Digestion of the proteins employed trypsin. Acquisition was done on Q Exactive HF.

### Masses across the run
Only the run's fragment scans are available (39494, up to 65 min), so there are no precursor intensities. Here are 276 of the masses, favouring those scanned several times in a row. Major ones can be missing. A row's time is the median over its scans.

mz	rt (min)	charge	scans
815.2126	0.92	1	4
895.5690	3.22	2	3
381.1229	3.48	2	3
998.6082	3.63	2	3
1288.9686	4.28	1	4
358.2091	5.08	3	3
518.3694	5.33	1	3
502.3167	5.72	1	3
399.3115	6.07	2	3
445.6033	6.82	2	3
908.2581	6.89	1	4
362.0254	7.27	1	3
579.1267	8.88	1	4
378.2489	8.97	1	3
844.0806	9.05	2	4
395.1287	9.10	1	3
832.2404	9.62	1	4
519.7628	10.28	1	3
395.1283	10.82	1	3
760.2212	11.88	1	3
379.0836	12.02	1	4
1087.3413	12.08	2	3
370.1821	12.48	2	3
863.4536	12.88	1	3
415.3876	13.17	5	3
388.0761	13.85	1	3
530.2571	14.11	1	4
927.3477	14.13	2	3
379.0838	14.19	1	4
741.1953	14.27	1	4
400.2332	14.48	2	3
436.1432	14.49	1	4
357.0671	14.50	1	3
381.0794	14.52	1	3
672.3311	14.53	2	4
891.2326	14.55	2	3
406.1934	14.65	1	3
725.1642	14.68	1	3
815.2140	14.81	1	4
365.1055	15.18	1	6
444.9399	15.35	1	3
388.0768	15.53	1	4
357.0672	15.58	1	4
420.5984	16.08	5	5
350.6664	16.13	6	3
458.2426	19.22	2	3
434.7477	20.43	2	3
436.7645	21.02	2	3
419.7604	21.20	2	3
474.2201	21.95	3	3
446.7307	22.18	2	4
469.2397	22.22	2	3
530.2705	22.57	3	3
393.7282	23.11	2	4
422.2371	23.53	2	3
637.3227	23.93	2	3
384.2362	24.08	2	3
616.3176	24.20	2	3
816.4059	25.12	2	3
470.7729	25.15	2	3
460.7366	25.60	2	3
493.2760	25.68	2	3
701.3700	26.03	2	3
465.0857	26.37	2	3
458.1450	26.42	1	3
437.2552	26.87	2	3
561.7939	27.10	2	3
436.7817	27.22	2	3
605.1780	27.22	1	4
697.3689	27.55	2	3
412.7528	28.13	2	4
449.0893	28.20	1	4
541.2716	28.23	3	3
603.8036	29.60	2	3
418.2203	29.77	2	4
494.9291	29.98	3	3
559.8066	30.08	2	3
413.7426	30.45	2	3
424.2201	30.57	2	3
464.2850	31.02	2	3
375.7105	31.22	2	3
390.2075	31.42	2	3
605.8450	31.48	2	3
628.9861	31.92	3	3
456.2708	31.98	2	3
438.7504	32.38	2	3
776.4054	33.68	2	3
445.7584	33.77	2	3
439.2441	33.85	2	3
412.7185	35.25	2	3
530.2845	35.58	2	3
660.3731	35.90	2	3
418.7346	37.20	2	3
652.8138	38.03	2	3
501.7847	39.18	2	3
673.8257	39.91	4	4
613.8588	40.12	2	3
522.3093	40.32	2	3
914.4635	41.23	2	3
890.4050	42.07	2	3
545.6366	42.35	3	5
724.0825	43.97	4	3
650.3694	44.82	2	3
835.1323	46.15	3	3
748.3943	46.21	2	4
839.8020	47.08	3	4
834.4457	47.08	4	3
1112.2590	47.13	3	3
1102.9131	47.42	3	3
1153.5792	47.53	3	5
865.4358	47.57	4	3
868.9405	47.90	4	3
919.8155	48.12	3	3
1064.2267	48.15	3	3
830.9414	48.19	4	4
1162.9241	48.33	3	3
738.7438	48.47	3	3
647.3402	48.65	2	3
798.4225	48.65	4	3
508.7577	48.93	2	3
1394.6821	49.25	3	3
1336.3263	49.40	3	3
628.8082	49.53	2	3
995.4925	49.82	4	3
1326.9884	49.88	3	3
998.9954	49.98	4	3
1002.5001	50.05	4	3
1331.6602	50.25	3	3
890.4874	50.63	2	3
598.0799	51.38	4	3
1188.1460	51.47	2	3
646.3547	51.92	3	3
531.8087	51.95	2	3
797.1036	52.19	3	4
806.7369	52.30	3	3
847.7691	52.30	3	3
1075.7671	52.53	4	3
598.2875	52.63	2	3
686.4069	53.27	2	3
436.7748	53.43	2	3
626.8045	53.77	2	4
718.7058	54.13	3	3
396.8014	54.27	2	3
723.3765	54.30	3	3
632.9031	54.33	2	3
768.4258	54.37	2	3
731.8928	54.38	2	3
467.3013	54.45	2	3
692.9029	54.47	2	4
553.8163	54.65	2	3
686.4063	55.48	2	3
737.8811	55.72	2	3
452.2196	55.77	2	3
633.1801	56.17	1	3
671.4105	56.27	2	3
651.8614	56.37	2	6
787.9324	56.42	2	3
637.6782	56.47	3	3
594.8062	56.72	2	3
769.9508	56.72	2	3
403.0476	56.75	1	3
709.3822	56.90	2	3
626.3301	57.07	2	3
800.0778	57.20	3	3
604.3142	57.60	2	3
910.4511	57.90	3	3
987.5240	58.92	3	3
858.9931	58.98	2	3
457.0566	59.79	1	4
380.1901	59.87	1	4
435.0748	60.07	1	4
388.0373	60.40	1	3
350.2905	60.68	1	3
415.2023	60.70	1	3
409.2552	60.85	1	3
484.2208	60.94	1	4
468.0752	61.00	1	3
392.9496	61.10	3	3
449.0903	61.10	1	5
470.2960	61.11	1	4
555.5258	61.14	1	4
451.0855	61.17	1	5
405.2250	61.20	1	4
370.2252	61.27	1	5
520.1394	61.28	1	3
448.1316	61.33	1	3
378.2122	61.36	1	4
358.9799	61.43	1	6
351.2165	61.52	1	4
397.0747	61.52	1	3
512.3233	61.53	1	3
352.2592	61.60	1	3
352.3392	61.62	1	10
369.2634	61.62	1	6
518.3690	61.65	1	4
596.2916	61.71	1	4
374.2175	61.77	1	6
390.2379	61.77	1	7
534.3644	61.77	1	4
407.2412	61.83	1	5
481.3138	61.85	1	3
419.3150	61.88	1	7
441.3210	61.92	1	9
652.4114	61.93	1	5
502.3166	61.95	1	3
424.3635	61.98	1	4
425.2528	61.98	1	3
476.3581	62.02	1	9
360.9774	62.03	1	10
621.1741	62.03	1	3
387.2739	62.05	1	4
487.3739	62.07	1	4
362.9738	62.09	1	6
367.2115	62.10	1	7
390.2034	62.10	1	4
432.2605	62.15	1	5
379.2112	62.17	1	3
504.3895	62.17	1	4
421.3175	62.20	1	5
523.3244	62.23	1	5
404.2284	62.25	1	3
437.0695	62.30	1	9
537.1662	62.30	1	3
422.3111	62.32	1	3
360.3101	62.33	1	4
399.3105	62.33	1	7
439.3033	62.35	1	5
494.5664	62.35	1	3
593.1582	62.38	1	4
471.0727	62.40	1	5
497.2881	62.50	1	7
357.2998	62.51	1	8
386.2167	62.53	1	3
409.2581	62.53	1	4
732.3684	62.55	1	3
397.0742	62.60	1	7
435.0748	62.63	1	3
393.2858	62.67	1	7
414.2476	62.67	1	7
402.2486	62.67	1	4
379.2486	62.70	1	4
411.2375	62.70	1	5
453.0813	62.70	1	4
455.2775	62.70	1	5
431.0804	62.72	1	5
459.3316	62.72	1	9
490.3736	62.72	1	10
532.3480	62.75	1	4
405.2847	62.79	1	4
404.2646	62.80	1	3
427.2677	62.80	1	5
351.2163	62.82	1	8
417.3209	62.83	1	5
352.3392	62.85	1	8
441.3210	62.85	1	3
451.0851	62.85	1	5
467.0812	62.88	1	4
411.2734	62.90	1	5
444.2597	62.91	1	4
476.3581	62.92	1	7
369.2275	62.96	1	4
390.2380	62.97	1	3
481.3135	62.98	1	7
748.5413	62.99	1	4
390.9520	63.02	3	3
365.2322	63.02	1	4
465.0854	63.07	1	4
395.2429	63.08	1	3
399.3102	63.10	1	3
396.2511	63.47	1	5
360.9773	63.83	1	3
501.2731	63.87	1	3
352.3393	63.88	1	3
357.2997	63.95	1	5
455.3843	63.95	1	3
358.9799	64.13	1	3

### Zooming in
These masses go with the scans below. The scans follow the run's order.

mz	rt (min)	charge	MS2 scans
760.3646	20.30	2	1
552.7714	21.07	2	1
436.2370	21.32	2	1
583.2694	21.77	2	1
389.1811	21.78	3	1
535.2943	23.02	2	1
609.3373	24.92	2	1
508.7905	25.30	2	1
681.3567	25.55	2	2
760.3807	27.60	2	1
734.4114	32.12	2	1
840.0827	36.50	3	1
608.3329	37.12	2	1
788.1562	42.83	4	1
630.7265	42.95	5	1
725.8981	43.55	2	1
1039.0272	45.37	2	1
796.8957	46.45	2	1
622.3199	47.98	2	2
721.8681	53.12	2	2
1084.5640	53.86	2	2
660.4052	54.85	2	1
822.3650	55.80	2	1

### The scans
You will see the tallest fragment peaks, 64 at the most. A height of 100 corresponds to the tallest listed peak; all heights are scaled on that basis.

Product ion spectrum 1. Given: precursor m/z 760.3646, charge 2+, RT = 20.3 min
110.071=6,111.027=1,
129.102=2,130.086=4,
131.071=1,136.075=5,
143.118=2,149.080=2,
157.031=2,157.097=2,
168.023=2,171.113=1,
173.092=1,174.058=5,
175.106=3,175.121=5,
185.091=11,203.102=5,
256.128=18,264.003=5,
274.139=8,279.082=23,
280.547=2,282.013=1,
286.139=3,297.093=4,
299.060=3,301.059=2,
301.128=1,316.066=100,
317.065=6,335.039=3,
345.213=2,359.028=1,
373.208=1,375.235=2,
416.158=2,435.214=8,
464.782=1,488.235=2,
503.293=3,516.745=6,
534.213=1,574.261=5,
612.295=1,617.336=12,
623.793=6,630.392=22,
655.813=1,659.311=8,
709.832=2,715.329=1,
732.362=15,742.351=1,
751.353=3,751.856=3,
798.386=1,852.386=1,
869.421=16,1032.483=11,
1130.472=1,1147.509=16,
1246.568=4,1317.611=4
Putative IDs:
  TTAVDYHDNGATVR | 90%
Peak labels: 110.071 is immonium H; 136.075 is immonium Y; 143.118 is internal AV-CO; 171.113 is internal AV; 173.092 is internal TA; 175.106 is a2; 175.121 is y1; 185.091 is b2-H2O; 203.102 is b2; 256.128 is b3-H2O; 274.139 is b3; 286.139 is internal AVD; 301.128 is internal YH; 345.213 is a4; 373.208 is b4; 375.235 is y3; 416.158 is internal DYH; 435.214 is y8²⁺; 488.235 is b5; 503.293 is y5; 516.745 is y9²⁺; 574.261 is y10²⁺; 617.336 is y6; 623.793 is y11²⁺; 659.311 is y12²⁺; 709.832 is y13²⁺; 715.329 is y7-NH3; 732.362 is y7; 751.353 is prec-H2O²⁺; 751.856 is prec-H2O²⁺ M+1; 852.386 is y8-NH3; 869.421 is y8; 1032.483 is y9; 1147.509 is y10; 1246.568 is y11; 1317.611 is y12

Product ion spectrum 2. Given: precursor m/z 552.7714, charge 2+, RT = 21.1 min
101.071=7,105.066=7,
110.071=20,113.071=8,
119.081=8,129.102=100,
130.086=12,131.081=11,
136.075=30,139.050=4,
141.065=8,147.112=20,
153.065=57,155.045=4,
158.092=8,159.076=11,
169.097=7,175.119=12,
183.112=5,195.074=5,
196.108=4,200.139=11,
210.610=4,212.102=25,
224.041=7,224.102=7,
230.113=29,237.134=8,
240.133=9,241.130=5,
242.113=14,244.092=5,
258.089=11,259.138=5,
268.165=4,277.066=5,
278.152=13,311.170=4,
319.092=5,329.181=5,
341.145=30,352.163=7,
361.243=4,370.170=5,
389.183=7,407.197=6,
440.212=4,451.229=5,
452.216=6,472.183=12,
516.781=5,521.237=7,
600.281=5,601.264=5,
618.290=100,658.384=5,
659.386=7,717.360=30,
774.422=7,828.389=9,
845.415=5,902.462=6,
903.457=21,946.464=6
Putative IDs:
  GTTQVPNEMK | 99%
Peak labels: 101.071 is immonium Q; 129.102 is y1-H2O; 130.086 is y1-NH3; 131.081 is a2; 141.065 is b2-H2O; 147.112 is y1; 159.076 is b2; 242.113 is b3-H2O; 278.152 is y2; 311.170 is internal VPN; 329.181 is internal TQV; 341.145 is internal PNE; 370.170 is b4-H2O; 389.183 is y3-H2O; 407.197 is y3; 440.212 is internal VPNE; 472.183 is internal PNEM; 521.237 is y4; 600.281 is y5-H2O; 601.264 is y5-NH3; 618.290 is y5; 717.360 is y6; 828.389 is y7-NH3; 845.415 is y7; 946.464 is y8

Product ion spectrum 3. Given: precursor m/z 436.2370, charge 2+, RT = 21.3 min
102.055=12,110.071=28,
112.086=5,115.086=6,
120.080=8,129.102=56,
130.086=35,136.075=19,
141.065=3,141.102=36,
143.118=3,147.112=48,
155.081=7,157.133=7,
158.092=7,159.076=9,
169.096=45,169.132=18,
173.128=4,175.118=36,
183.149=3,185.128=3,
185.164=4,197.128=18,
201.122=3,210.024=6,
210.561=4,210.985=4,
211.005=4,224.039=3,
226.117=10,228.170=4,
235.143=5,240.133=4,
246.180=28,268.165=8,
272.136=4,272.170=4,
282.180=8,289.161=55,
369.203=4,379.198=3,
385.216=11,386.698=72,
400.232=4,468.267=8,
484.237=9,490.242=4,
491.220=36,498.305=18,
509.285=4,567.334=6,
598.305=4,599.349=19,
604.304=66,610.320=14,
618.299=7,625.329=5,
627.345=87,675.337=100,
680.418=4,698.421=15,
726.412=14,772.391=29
Putative IDs:
  VPALSDNR | 99%
Peak labels: 112.086 is immonium R-NH3; 141.102 is internal PA-CO; 157.133 is internal AL-CO; 158.092 is y1-NH3; 169.096 is internal PA; 169.132 is a2; 173.128 is internal LS-CO; 175.118 is y1; 185.128 is internal AL; 197.128 is b2; 201.122 is internal LS; 268.165 is b3; 272.136 is y2-NH3; 282.180 is internal PAL; 289.161 is y2; 386.698 is y7²⁺; 484.237 is internal PALSD; 491.220 is y4; 604.304 is y5; 675.337 is y6; 772.391 is y7

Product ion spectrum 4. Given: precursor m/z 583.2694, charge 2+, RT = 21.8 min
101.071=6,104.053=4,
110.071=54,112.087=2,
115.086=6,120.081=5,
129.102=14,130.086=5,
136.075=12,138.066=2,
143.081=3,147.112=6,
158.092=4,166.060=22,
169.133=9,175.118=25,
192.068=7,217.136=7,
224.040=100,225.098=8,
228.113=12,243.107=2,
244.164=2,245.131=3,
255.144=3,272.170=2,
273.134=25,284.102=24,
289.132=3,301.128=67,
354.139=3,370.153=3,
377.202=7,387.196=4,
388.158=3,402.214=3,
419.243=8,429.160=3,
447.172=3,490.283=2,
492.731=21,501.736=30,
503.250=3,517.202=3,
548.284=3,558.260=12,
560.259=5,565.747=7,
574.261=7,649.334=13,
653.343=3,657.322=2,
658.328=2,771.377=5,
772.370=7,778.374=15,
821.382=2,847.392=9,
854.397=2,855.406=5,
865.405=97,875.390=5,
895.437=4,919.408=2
Putative IDs:
  YHSETELMR | 99%
Peak labels: 104.053 is immonium M; 110.071 is immonium H; 112.087 is immonium R-NH3; 136.075 is immonium Y; 158.092 is y1-NH3; 175.118 is y1; 217.136 is internal LM-CO; 225.098 is internal HS; 245.131 is internal LM; 273.134 is a2; 289.132 is y2-NH3; 301.128 is b2; 354.139 is internal HSE; 370.153 is b3-H2O; 388.158 is b3; 402.214 is y3-NH3; 419.243 is y3; 447.172 is internal SETE; 492.731 is y8-H2O²⁺; 501.736 is y8²⁺; 517.202 is b4; 548.284 is y4; 574.261 is prec-H2O²⁺; 649.334 is y5; 778.374 is y6; 847.392 is y7-H2O; 865.405 is y7

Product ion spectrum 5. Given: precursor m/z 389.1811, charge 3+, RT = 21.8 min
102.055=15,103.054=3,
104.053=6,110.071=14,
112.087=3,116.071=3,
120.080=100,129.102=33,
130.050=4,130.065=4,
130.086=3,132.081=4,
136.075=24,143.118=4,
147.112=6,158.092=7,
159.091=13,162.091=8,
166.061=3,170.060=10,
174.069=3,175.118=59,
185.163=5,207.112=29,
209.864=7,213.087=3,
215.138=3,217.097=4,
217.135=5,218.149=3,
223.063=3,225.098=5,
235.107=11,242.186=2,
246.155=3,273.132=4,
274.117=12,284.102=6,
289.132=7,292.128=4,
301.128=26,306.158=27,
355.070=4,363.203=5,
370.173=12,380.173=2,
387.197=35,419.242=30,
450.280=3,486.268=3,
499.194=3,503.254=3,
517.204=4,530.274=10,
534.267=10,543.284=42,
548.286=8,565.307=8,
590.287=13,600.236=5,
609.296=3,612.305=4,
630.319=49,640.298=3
Same neutral mass as scan 4, at another charge and at about the same time. Shared peaks include scan 4's b2, b4, y1, y3 and y4.
Putative IDs:
  YHSETELMR | 99%
Peak labels: 102.055 is immonium E; 104.053 is immonium M; 110.071 is immonium H; 112.087 is immonium R-NH3; 136.075 is immonium Y; 158.092 is y1-NH3; 175.118 is y1; 273.132 is a2; 289.132 is y2-NH3; 301.128 is b2; 306.158 is y2; 419.242 is y3; 499.194 is b4-H2O; 517.204 is b4; 530.274 is y4-H2O; 548.286 is y4; 600.236 is b5-H2O

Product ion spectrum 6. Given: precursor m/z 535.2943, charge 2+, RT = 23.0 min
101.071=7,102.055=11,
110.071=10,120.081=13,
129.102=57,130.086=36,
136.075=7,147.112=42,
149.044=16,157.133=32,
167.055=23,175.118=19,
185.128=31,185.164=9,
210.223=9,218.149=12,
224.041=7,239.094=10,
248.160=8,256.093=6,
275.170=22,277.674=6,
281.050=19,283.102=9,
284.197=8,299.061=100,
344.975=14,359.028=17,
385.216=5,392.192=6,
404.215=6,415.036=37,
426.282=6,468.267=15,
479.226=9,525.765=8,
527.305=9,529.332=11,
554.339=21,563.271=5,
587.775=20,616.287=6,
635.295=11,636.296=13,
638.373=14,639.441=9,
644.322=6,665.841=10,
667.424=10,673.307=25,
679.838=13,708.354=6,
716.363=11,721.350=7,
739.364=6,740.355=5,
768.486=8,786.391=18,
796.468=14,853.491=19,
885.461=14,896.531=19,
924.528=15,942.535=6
Putative IDs:
  AIVIGHSMGGK | 99%
Peak labels: 110.071 is immonium H; 129.102 is y1-H2O; 130.086 is y1-NH3; 147.112 is y1; 157.133 is a2; 185.128 is b2; 284.197 is b3; 392.192 is y4; 479.226 is y5; 616.287 is y6; 673.307 is y7; 786.391 is y8; 885.461 is y9

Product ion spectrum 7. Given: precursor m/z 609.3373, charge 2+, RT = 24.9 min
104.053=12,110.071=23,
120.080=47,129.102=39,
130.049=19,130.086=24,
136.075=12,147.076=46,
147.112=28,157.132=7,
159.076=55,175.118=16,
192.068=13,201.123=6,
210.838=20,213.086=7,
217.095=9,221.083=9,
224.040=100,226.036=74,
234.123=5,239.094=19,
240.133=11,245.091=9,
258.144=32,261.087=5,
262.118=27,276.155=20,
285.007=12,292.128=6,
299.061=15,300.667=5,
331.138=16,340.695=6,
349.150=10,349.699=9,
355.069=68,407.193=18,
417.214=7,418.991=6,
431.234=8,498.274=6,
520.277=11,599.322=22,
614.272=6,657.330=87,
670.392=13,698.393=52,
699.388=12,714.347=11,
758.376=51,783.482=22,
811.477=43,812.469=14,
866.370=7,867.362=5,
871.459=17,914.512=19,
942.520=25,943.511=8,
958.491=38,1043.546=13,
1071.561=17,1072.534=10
Putative IDs:
  RGVANTVLMEK | 99%
Peak labels: 104.053 is immonium M; 129.102 is y1-H2O; 130.086 is y1-NH3; 147.112 is y1; 258.144 is y2-H2O; 276.155 is y2; 340.695 is b7-H2O²⁺; 349.699 is b7²⁺; 407.193 is y3; 498.274 is b5; 520.277 is y4; 599.322 is b6; 670.392 is a7; 698.393 is b7; 783.482 is a8; 811.477 is b8; 942.520 is b9; 1043.546 is y10-H2O; 1071.561 is b10
Probable co-eluting peptide: FNSLTPEQQR/2 at m/z 610.31, with 175.118 is y1; 262.118 is b2; 349.150 is b3; 431.234 is y3; 657.330 is y5; 758.376 is y6; 871.459 is y7; 958.491 is y8; 1072.534 is y9

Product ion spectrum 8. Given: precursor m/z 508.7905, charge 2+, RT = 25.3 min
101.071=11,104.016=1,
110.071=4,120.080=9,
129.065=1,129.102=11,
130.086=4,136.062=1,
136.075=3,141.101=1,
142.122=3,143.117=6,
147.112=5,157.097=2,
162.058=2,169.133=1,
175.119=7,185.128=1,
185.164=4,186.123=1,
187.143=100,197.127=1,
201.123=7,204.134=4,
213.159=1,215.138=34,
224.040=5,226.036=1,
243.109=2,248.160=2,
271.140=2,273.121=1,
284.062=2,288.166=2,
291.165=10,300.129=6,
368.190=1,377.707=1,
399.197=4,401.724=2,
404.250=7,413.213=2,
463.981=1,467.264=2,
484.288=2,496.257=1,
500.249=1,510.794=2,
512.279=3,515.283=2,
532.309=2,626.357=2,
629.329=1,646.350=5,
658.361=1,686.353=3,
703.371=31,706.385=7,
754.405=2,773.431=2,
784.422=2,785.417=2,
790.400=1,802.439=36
Putative IDs:
  TLVGNQLSGK | 99%
Peak labels: 101.071 is immonium Q; 129.102 is y1-H2O; 130.086 is y1-NH3; 147.112 is y1; 157.097 is internal VG; 185.164 is internal LV-CO; 186.123 is y2-H2O; 187.143 is a2; 197.127 is b2-H2O; 201.123 is internal LS; 204.134 is y2; 213.159 is internal LV; 215.138 is b2; 243.109 is internal NQ; 271.140 is internal VGN; 291.165 is y3; 300.129 is internal GNQ; 399.197 is internal VGNQ; 401.724 is y8²⁺; 404.250 is y4; 413.213 is internal GNQL; 467.264 is b5-H2O; 515.283 is y5-NH3; 532.309 is y5; 629.329 is y6-NH3; 646.350 is y6; 703.371 is y7; 784.422 is y8-H2O; 785.417 is y8-NH3; 802.439 is y8

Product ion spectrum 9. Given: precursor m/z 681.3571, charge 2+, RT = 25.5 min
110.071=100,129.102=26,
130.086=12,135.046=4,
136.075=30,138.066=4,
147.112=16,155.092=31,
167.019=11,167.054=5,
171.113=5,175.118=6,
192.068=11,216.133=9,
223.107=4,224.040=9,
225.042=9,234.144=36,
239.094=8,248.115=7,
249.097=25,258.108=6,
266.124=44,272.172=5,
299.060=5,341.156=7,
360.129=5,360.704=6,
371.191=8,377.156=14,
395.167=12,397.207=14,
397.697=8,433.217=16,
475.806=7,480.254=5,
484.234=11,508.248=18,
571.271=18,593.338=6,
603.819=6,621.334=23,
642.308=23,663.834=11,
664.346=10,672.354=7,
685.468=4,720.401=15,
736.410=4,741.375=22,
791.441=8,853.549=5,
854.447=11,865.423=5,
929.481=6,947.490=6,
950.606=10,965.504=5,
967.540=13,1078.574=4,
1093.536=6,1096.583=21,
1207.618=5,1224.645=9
Putative IDs:
  HQELIVASSYSK | 99%
Peak labels: 110.071 is immonium H; 129.102 is y1-H2O; 130.086 is y1-NH3; 136.075 is immonium Y; 147.112 is y1; 171.113 is internal VA; 216.133 is y2-H2O; 234.144 is y2; 248.115 is b2-H2O; 249.097 is b2-NH3; 258.108 is internal QE; 266.124 is b2; 360.704 is b6²⁺; 371.191 is y7²⁺; 377.156 is b3-H2O; 395.167 is b3; 397.207 is y3; 480.254 is a4; 484.234 is y4; 508.248 is b4; 571.271 is y5; 593.338 is a5; 603.819 is y11-H2O²⁺; 621.334 is b5; 642.308 is y6; 672.354 is prec-H2O²⁺; 720.401 is b6; 741.375 is y7; 791.441 is b7; 947.490 is b9-H2O; 965.504 is b9; 967.540 is y9; 1078.574 is y10-H2O; 1096.583 is y10; 1207.618 is y11-NH3; 1224.645 is y11
Probable co-eluting peptide: TGNRHDLAVEPPAPTVLKK/3 at m/z 681.72, with 853.549 is y8; 865.423 is b8; 950.606 is y9; 1093.536 is b10

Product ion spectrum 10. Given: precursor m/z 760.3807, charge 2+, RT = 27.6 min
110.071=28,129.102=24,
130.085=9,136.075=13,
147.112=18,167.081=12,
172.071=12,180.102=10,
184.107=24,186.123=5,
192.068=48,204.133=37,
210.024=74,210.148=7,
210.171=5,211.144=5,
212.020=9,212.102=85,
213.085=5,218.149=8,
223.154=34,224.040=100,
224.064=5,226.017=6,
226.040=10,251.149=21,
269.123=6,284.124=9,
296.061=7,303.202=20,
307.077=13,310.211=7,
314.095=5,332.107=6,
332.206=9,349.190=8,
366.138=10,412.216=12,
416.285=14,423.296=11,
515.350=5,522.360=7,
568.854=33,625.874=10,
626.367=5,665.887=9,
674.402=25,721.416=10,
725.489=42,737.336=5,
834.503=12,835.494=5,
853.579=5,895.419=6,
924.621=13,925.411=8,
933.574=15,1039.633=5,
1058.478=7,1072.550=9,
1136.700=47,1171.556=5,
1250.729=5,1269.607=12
Putative IDs:
  HIVQSSQDYLMAK | 99%
Peak labels: 110.071 is immonium H; 129.102 is y1-H2O; 130.085 is y1-NH3; 136.075 is immonium Y; 147.112 is y1; 218.149 is y2; 223.154 is a2; 251.149 is b2; 332.206 is b3-H2O; 349.190 is y3; 895.419 is b8; 1058.478 is b9; 1171.556 is b10; 1269.607 is y11
Probable co-eluting peptide: GNPNPDAKPIVLVGK/2 at m/z 759.93, with 172.071 is b2; 204.133 is y2; 269.123 is b3; 303.202 is y3; 416.285 is y4; 515.350 is y5; 725.489 is y7; 853.579 is y8; 924.621 is y9; 1136.700 is y11

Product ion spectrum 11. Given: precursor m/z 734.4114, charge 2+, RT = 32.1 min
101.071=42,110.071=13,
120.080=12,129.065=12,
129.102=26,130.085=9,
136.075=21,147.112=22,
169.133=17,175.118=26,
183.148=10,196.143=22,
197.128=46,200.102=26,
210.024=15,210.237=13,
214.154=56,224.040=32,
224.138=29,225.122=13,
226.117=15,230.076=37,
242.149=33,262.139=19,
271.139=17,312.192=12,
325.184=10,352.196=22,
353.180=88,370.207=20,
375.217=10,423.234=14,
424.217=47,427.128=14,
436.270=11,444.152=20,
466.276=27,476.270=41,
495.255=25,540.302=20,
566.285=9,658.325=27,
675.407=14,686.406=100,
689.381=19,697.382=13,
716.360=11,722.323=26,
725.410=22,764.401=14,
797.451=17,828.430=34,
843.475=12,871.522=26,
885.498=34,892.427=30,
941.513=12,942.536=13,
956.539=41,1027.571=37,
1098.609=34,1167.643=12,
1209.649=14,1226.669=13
Putative IDs:
  QLQAAAAQPITLDK | 99%
Peak labels: 101.071 is a1; 129.102 is y1-H2O; 130.085 is y1-NH3; 147.112 is y1; 200.102 is internal QA; 214.154 is a2; 224.138 is b2-H2O; 225.122 is b2-NH3; 226.117 is internal QP; 242.149 is b2; 262.139 is y2; 271.139 is internal QAA; 312.192 is internal PIT; 352.196 is b3-H2O; 353.180 is b3-NH3; 370.207 is b3; 423.234 is b4-H2O; 424.217 is b4-NH3; 476.270 is y4; 495.255 is b5-NH3; 540.302 is internal PITLD; 566.285 is b6-NH3; 686.406 is y6; 725.410 is prec-H2O²⁺; 764.401 is b8-H2O; 885.498 is y8; 956.539 is y9; 1027.571 is y10; 1098.609 is y11; 1209.649 is y12-NH3; 1226.669 is y12

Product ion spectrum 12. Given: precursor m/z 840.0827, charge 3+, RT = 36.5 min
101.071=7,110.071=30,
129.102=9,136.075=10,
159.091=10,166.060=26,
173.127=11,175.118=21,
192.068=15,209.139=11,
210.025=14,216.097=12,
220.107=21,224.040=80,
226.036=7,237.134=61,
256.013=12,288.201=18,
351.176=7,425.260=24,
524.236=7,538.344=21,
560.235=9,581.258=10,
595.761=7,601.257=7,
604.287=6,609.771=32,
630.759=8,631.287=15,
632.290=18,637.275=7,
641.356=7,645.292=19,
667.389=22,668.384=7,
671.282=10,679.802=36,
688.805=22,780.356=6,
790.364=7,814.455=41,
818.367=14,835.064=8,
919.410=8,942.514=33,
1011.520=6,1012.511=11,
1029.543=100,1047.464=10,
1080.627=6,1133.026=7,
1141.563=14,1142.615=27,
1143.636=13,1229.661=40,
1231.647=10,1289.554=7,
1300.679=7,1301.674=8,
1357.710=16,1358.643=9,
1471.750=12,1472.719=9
Putative IDs:
  VHNSGHWTQNGASISQFELHLR | 99%
Peak labels: 101.071 is immonium Q; 110.071 is immonium H; 159.091 is immonium W; 175.118 is y1; 209.139 is a2; 216.097 is internal SQ; 237.134 is b2; 288.201 is y2; 351.176 is b3; 425.260 is y3; 524.236 is b9²⁺; 538.344 is y4; 581.258 is b10²⁺; 601.257 is b11-NH3²⁺; 609.771 is b11²⁺; 632.290 is b6; 645.292 is b12²⁺; 667.389 is y5; 679.802 is b13-H2O²⁺; 688.805 is b13²⁺; 780.356 is b15-NH3²⁺; 814.455 is y6; 818.367 is b7; 919.410 is b8; 942.514 is y7; 1011.520 is y8-H2O; 1012.511 is y17²⁺; 1029.543 is y8; 1047.464 is b9; 1133.026 is y20-NH3²⁺; 1141.563 is y20²⁺; 1142.615 is y9; 1229.661 is y10; 1289.554 is b12; 1300.679 is y11; 1301.674 is y11 M+1; 1357.710 is y12; 1471.750 is y13

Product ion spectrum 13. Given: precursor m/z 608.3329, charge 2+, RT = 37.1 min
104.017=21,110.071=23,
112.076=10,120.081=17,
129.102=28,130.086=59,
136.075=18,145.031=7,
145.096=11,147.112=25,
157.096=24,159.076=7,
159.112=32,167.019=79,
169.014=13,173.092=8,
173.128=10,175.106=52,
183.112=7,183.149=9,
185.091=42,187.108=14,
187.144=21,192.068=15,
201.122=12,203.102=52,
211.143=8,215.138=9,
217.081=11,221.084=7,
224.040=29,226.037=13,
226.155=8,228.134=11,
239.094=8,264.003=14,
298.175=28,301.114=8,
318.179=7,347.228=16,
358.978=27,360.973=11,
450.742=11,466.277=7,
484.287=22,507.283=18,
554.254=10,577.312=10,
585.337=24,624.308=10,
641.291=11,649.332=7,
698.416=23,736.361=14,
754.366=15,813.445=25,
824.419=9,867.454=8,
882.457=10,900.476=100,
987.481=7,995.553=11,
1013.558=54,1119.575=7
Putative IDs:
  TTLSDLTHSLK | 99%
Peak labels: 110.071 is immonium H; 129.102 is y1-H2O; 130.086 is y1-NH3; 147.112 is y1; 173.128 is internal LS-CO; 175.106 is a2; 183.112 is internal LS-H2O; 185.091 is b2-H2O; 187.144 is internal TL-CO; 201.122 is internal LS; 203.102 is b2; 215.138 is internal TL; 298.175 is b3-H2O; 347.228 is y3; 450.742 is y8²⁺; 466.277 is y4-H2O; 484.287 is y4; 507.283 is y9²⁺; 585.337 is y5; 698.416 is y6; 813.445 is y7; 882.457 is y8-H2O; 900.476 is y8; 995.553 is y9-H2O; 1013.558 is y9

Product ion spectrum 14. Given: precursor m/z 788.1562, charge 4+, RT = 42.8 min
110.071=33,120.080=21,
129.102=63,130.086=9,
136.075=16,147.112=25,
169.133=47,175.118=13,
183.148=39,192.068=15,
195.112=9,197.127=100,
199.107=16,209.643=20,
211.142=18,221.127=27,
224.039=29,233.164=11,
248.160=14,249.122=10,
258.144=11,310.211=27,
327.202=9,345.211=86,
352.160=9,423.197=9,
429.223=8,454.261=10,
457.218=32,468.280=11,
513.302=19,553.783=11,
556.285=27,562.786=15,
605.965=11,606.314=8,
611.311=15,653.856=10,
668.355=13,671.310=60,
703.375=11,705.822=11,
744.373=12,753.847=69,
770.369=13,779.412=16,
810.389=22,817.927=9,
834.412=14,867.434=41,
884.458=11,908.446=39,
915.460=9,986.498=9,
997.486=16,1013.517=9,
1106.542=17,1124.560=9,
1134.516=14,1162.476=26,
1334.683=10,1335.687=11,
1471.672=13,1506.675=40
Putative IDs:
  TFAHVDPVKEPIPVIPTC[+71.0371]HYMMGGIPTK | 90%
Peak labels: 110.071 is immonium H; 120.080 is immonium F; 129.102 is y1-H2O; 130.086 is y1-NH3; 136.075 is immonium Y; 147.112 is y1; 169.133 is internal PV-CO; 183.148 is internal PI-CO; 197.127 is internal PV; 199.107 is internal PT; 211.142 is internal PI; 221.127 is a2; 248.160 is y2; 249.122 is b2; 258.144 is internal KE; 310.211 is internal IPV; 327.202 is y3-H2O; 345.211 is y3; 352.160 is internal HVD; 423.197 is internal AHVD; 429.223 is a4; 454.261 is internal PVKE; 457.218 is b4; 468.280 is internal KEPI; 553.783 is b10-H2O²⁺; 556.285 is b5; 562.786 is b10²⁺; 605.965 is y16³⁺; 611.311 is b11²⁺; 671.310 is b6; 703.375 is y7; 753.847 is y13²⁺; 810.389 is y14²⁺; 834.412 is y8; 867.434 is b8; 908.446 is y16²⁺; 997.486 is y9; 1013.517 is y18²⁺; 1106.542 is b10-H2O; 1124.560 is b10; 1134.516 is y10; 1334.683 is b12; 1335.687 is b12 M+1; 1506.675 is y13

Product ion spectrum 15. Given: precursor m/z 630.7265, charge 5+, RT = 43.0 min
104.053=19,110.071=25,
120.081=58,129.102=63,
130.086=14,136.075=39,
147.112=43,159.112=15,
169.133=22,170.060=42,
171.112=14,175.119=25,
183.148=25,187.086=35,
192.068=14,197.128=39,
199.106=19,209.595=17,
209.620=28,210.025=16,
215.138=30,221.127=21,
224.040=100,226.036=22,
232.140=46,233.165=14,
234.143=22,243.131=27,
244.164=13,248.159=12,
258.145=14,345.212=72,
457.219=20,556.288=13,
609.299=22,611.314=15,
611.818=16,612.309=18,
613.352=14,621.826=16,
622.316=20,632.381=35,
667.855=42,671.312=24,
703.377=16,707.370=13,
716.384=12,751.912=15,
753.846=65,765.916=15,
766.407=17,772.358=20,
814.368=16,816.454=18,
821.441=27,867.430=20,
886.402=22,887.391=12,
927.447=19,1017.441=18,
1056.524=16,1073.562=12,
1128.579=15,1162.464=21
Same neutral mass as scan 14, at another charge and at about the same time. Recurring here: that scan's b6, b8, b11²⁺, y1, y2, y3, y7 and y13²⁺.
Putative IDs:
  TFAHVDPVKEPIPVIPTC[+71.0371]HYMMGGIPTK | 90%
Peak labels: 104.053 is immonium M; 110.071 is immonium H; 120.081 is immonium F; 129.102 is y1-H2O; 130.086 is y1-NH3; 136.075 is immonium Y; 147.112 is y1; 221.127 is a2; 248.159 is y2; 345.212 is y3; 457.219 is b4; 556.288 is b5; 611.314 is b11²⁺; 611.818 is b11²⁺ M+1; 667.855 is b12²⁺; 671.312 is b6; 703.377 is y7; 707.370 is b13-H2O²⁺; 716.384 is b13²⁺; 753.846 is y13²⁺; 765.916 is b14²⁺; 867.430 is b8

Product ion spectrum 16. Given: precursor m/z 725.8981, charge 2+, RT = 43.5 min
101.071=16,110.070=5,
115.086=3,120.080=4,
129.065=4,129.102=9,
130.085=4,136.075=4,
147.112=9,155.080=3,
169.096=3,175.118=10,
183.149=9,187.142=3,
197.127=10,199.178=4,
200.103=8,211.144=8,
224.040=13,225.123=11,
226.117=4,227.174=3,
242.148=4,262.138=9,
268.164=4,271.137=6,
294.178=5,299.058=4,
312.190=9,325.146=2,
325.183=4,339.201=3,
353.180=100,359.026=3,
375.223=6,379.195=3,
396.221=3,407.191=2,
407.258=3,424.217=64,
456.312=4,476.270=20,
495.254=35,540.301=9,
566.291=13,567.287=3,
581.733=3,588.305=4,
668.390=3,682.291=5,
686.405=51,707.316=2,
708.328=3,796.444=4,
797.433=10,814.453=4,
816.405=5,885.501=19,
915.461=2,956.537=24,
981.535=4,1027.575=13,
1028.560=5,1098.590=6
Compared with scan 11, this peptide measures about 17.03 Da lighter. Shared peaks include scan 11's y1, y2, y4, y6, y8, y9 and y10. Shifted by that mass: scan 11's b2 to 225.123, b3 to 353.180.
Putative IDs:
  [-17.0265]-QLQAAAAQPITLDK | 99%
Peak labels: 101.071 is immonium Q; 129.102 is y1-H2O; 130.085 is y1-NH3; 147.112 is y1; 183.149 is internal PI-CO; 197.127 is a2; 200.103 is internal QA; 211.144 is internal PI; 225.123 is b2; 226.117 is internal QP; 242.148 is internal LQ; 262.138 is y2; 271.137 is internal QAA; 294.178 is internal PIT-H2O; 312.190 is internal PIT; 325.183 is a3; 339.201 is internal QPI; 353.180 is b3; 375.223 is y3; 396.221 is a4; 407.191 is b4-NH3; 424.217 is b4; 476.270 is y4; 495.254 is b5; 540.301 is internal PITLD; 566.291 is b6; 668.390 is y6-H2O; 686.405 is y6; 797.433 is y7-NH3; 885.501 is y8; 956.537 is y9; 1027.575 is y10

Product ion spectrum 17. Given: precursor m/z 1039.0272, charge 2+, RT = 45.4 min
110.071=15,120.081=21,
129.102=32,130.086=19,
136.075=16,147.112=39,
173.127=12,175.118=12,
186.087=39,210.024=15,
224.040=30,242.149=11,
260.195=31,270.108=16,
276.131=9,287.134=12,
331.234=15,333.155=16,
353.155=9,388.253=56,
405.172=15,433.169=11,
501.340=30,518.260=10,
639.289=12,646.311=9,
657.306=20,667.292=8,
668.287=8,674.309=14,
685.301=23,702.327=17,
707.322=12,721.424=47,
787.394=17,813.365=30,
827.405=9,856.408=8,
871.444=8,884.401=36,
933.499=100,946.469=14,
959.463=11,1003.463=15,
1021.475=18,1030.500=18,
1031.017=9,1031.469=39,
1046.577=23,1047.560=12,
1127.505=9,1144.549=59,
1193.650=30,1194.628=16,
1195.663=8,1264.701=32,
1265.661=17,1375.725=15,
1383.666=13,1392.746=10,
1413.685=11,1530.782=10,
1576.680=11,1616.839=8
Putative IDs:
  GQFQSHQAFLPDGYLGALK | 99%
Peak labels: 110.071 is immonium H; 120.081 is immonium F; 129.102 is y1-H2O; 130.086 is y1-NH3; 136.075 is immonium Y; 147.112 is y1; 186.087 is b2; 242.149 is internal LGA; 260.195 is y2; 270.108 is internal PDG; 276.131 is internal QF; 331.234 is y3; 333.155 is b3; 353.155 is internal QSH; 388.253 is y4; 433.169 is internal PDGY; 501.340 is y5; 657.306 is a6; 667.292 is b6-H2O; 668.287 is b6-NH3; 685.301 is b6; 707.322 is b13²⁺; 721.424 is y7; 813.365 is b7; 856.408 is a8; 884.401 is b8; 933.499 is y9; 1030.500 is prec-NH3²⁺; 1031.469 is b9; 1046.577 is y10; 1144.549 is b10; 1193.650 is y11; 1264.701 is y12; 1375.725 is y13-NH3; 1392.746 is y13; 1616.839 is y15

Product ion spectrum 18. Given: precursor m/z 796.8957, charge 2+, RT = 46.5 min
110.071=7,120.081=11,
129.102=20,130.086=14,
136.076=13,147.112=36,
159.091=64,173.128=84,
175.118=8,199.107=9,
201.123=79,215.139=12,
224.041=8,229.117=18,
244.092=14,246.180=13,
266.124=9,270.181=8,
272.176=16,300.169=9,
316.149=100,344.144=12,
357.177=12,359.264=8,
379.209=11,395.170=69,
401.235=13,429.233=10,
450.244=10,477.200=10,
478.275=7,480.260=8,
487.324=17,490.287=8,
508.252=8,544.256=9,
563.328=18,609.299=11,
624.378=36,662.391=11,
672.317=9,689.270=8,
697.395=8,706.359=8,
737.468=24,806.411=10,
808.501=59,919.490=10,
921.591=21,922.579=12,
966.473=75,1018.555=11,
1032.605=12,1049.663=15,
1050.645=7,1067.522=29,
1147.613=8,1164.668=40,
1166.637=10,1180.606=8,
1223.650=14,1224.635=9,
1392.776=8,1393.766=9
Putative IDs:
  EPWLTPYTDETLK | 99%
Peak labels: 129.102 is y1-H2O; 130.086 is y1-NH3; 136.076 is immonium Y; 147.112 is y1; 159.091 is immonium W; 199.107 is a2; 395.170 is b3-H2O; 490.287 is y4; 508.252 is b4-H2O; 609.299 is b5-H2O; 706.359 is y6; 966.473 is y8; 1067.522 is y9; 1180.606 is y10
Probable co-eluting peptide: SLDIDQIALHQLVK/2 at m/z 796.95, with 201.123 is b2; 246.180 is y2; 316.149 is b3; 359.264 is y3; 429.233 is b4; 487.324 is y4; 544.256 is b5; 624.378 is y5; 672.317 is b6; 737.468 is y6; 808.501 is y7; 921.591 is y8; 1164.668 is y10; 1392.776 is y12

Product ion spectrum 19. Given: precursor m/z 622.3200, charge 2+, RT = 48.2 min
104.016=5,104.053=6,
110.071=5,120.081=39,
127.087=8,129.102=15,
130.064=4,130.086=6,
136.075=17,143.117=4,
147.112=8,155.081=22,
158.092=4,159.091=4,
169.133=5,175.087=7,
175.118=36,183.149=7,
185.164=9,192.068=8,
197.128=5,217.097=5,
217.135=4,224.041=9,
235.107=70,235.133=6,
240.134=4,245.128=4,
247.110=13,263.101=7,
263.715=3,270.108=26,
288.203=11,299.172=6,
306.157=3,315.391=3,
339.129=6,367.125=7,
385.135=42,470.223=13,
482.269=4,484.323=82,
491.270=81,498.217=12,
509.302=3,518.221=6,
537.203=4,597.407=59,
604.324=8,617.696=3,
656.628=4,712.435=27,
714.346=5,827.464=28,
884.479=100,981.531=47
Putative IDs:
  DFPGDDLPVIR | 99%
Peak labels: 120.081 is immonium F; 127.087 is internal PG-CO; 155.081 is internal PG; 158.092 is y1-NH3; 169.133 is internal PV-CO; 175.118 is y1; 197.128 is internal PV; 235.107 is a2; 245.128 is internal FP; 263.101 is b2; 270.108 is internal PGD; 288.203 is y2; 385.135 is internal PGDD; 482.269 is y9-H2O²⁺; 484.323 is y4; 491.270 is y9²⁺; 498.217 is internal PGDDL; 597.407 is y5; 712.435 is y6; 827.464 is y7; 884.479 is y8; 981.531 is y9

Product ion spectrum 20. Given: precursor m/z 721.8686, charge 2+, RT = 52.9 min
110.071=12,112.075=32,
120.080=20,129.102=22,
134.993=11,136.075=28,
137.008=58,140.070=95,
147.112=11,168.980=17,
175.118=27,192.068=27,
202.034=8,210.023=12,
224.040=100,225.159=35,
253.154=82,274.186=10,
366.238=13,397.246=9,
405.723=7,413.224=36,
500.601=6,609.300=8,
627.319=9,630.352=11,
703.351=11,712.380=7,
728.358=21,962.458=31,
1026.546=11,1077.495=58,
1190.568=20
Putative IDs:
  [+42.0106]-PLLDSFTVDHTR | 99%
Peak labels: 110.071 is immonium H; 112.075 is a1; 120.080 is immonium F; 140.070 is b1; 175.118 is y1; 225.159 is a2; 253.154 is b2; 366.238 is b3; 413.224 is y3; 609.300 is y5-H2O; 627.319 is y5; 728.358 is y6; 962.458 is y8; 1077.495 is y9; 1190.568 is y10

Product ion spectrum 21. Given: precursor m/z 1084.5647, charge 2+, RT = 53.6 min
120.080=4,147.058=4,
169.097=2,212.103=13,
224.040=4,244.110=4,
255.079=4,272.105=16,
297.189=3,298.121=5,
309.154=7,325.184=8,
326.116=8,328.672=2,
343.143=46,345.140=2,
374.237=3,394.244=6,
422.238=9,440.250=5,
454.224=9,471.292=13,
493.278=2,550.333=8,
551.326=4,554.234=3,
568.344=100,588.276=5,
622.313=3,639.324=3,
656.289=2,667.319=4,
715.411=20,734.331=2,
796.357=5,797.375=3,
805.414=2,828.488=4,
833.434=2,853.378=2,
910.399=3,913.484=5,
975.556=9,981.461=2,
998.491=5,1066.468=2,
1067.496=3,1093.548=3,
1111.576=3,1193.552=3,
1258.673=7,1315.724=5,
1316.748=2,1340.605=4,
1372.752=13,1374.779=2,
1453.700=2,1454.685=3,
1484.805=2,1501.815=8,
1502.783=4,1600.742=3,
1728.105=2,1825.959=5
Putative IDs:
  C[+71.0371]PAPNLEGGPSVFIFPPNIK | 90%
Peak labels: 120.080 is immonium F; 147.058 is a1; 169.097 is internal PA; 212.103 is internal PN; 244.110 is a2; 272.105 is b2; 309.154 is internal PPN; 325.184 is internal PNL; 343.143 is b3; 374.237 is y3; 422.238 is internal PPNI; 454.224 is internal PNLE; 471.292 is y4; 554.234 is b5; 568.344 is y5; 622.313 is internal PAPNLE; 639.324 is a6; 667.319 is b6; 715.411 is y6; 796.357 is b7; 828.488 is y7; 853.378 is b8; 910.399 is b9; 913.484 is y17²⁺; 975.556 is y8; 1193.552 is b12; 1315.724 is y12; 1340.605 is b13; 1372.752 is y13; 1453.700 is b14; 1501.815 is y14; 1600.742 is b15; 1825.959 is y17

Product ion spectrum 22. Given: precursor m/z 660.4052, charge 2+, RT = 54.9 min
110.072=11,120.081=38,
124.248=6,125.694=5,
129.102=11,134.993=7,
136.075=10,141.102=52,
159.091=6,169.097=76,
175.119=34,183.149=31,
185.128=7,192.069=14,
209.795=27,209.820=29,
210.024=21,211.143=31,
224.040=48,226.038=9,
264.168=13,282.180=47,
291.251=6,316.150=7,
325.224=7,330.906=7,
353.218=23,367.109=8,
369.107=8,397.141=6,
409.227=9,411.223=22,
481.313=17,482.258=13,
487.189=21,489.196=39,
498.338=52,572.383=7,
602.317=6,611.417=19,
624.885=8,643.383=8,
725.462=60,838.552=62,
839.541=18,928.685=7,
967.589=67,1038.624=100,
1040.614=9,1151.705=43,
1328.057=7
Putative IDs:
  APLAELNLPLLR | 99%
Peak labels: 141.102 is a2; 169.097 is b2; 175.119 is y1; 183.149 is internal PL-CO; 185.128 is internal LA; 211.143 is internal PL; 264.168 is b3-H2O; 282.180 is b3; 325.224 is a4; 353.218 is b4; 411.223 is internal PLAE; 481.313 is y4-NH3; 482.258 is b5; 498.338 is y4; 611.417 is y5; 624.885 is y11²⁺; 725.462 is y6; 838.552 is y7; 967.589 is y8; 1038.624 is y9; 1151.705 is y10

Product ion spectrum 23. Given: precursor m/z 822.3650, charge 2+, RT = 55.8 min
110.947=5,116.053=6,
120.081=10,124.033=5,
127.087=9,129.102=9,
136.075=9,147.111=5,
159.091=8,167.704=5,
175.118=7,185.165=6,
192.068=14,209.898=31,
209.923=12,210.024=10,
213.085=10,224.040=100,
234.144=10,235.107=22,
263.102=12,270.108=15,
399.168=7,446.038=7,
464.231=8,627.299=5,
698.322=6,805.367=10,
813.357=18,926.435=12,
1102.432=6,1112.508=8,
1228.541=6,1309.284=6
Putative IDs:
  DFGPDWLDAYTESK | 99%
Peak labels: 120.081 is immonium F; 129.102 is y1-H2O; 136.075 is immonium Y; 147.111 is y1; 159.091 is immonium W; 234.144 is y2; 235.107 is a2; 263.102 is b2; 270.108 is internal GPD; 399.168 is b4-H2O; 464.231 is y4; 627.299 is y5; 698.322 is y6; 813.357 is y7; 926.435 is y8; 1112.508 is y9

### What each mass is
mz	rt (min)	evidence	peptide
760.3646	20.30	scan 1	TTAVDYHDNGATVR
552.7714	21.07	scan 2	GTTQVPNEMK
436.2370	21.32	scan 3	VPALSDNR
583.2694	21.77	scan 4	YHSETELMR
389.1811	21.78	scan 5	YHSETELMR
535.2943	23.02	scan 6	AIVIGHSMGGK
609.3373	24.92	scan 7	RGVANTVLMEK
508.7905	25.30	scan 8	TLVGNQLSGK
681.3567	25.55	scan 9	HQELIVASSYSK
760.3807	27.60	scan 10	HIVQSSQDYLMAK
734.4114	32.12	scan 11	QLQAAAAQPITLDK
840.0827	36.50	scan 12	VHNSGHWTQNGASISQFELHLR
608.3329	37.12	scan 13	TTLSDLTHSLK
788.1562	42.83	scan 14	TFAHVDPVKEPIPVIPTC[+71.0371]HYMMGGIPTK
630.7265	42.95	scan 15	TFAHVDPVKEPIPVIPTC[+71.0371]HYMMGGIPTK
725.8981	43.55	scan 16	[-17.0265]-QLQAAAAQPITLDK
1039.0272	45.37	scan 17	GQFQSHQAFLPDGYLGALK
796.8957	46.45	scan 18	EPWLTPYTDETLK
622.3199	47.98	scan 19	DFPGDDLPVIR
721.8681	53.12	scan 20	[+42.0106]-PLLDSFTVDHTR
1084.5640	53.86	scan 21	C[+71.0371]PAPNLEGGPSVFIFPPNIK
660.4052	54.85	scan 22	APLAELNLPLLR
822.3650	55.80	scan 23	DFGPDWLDAYTESK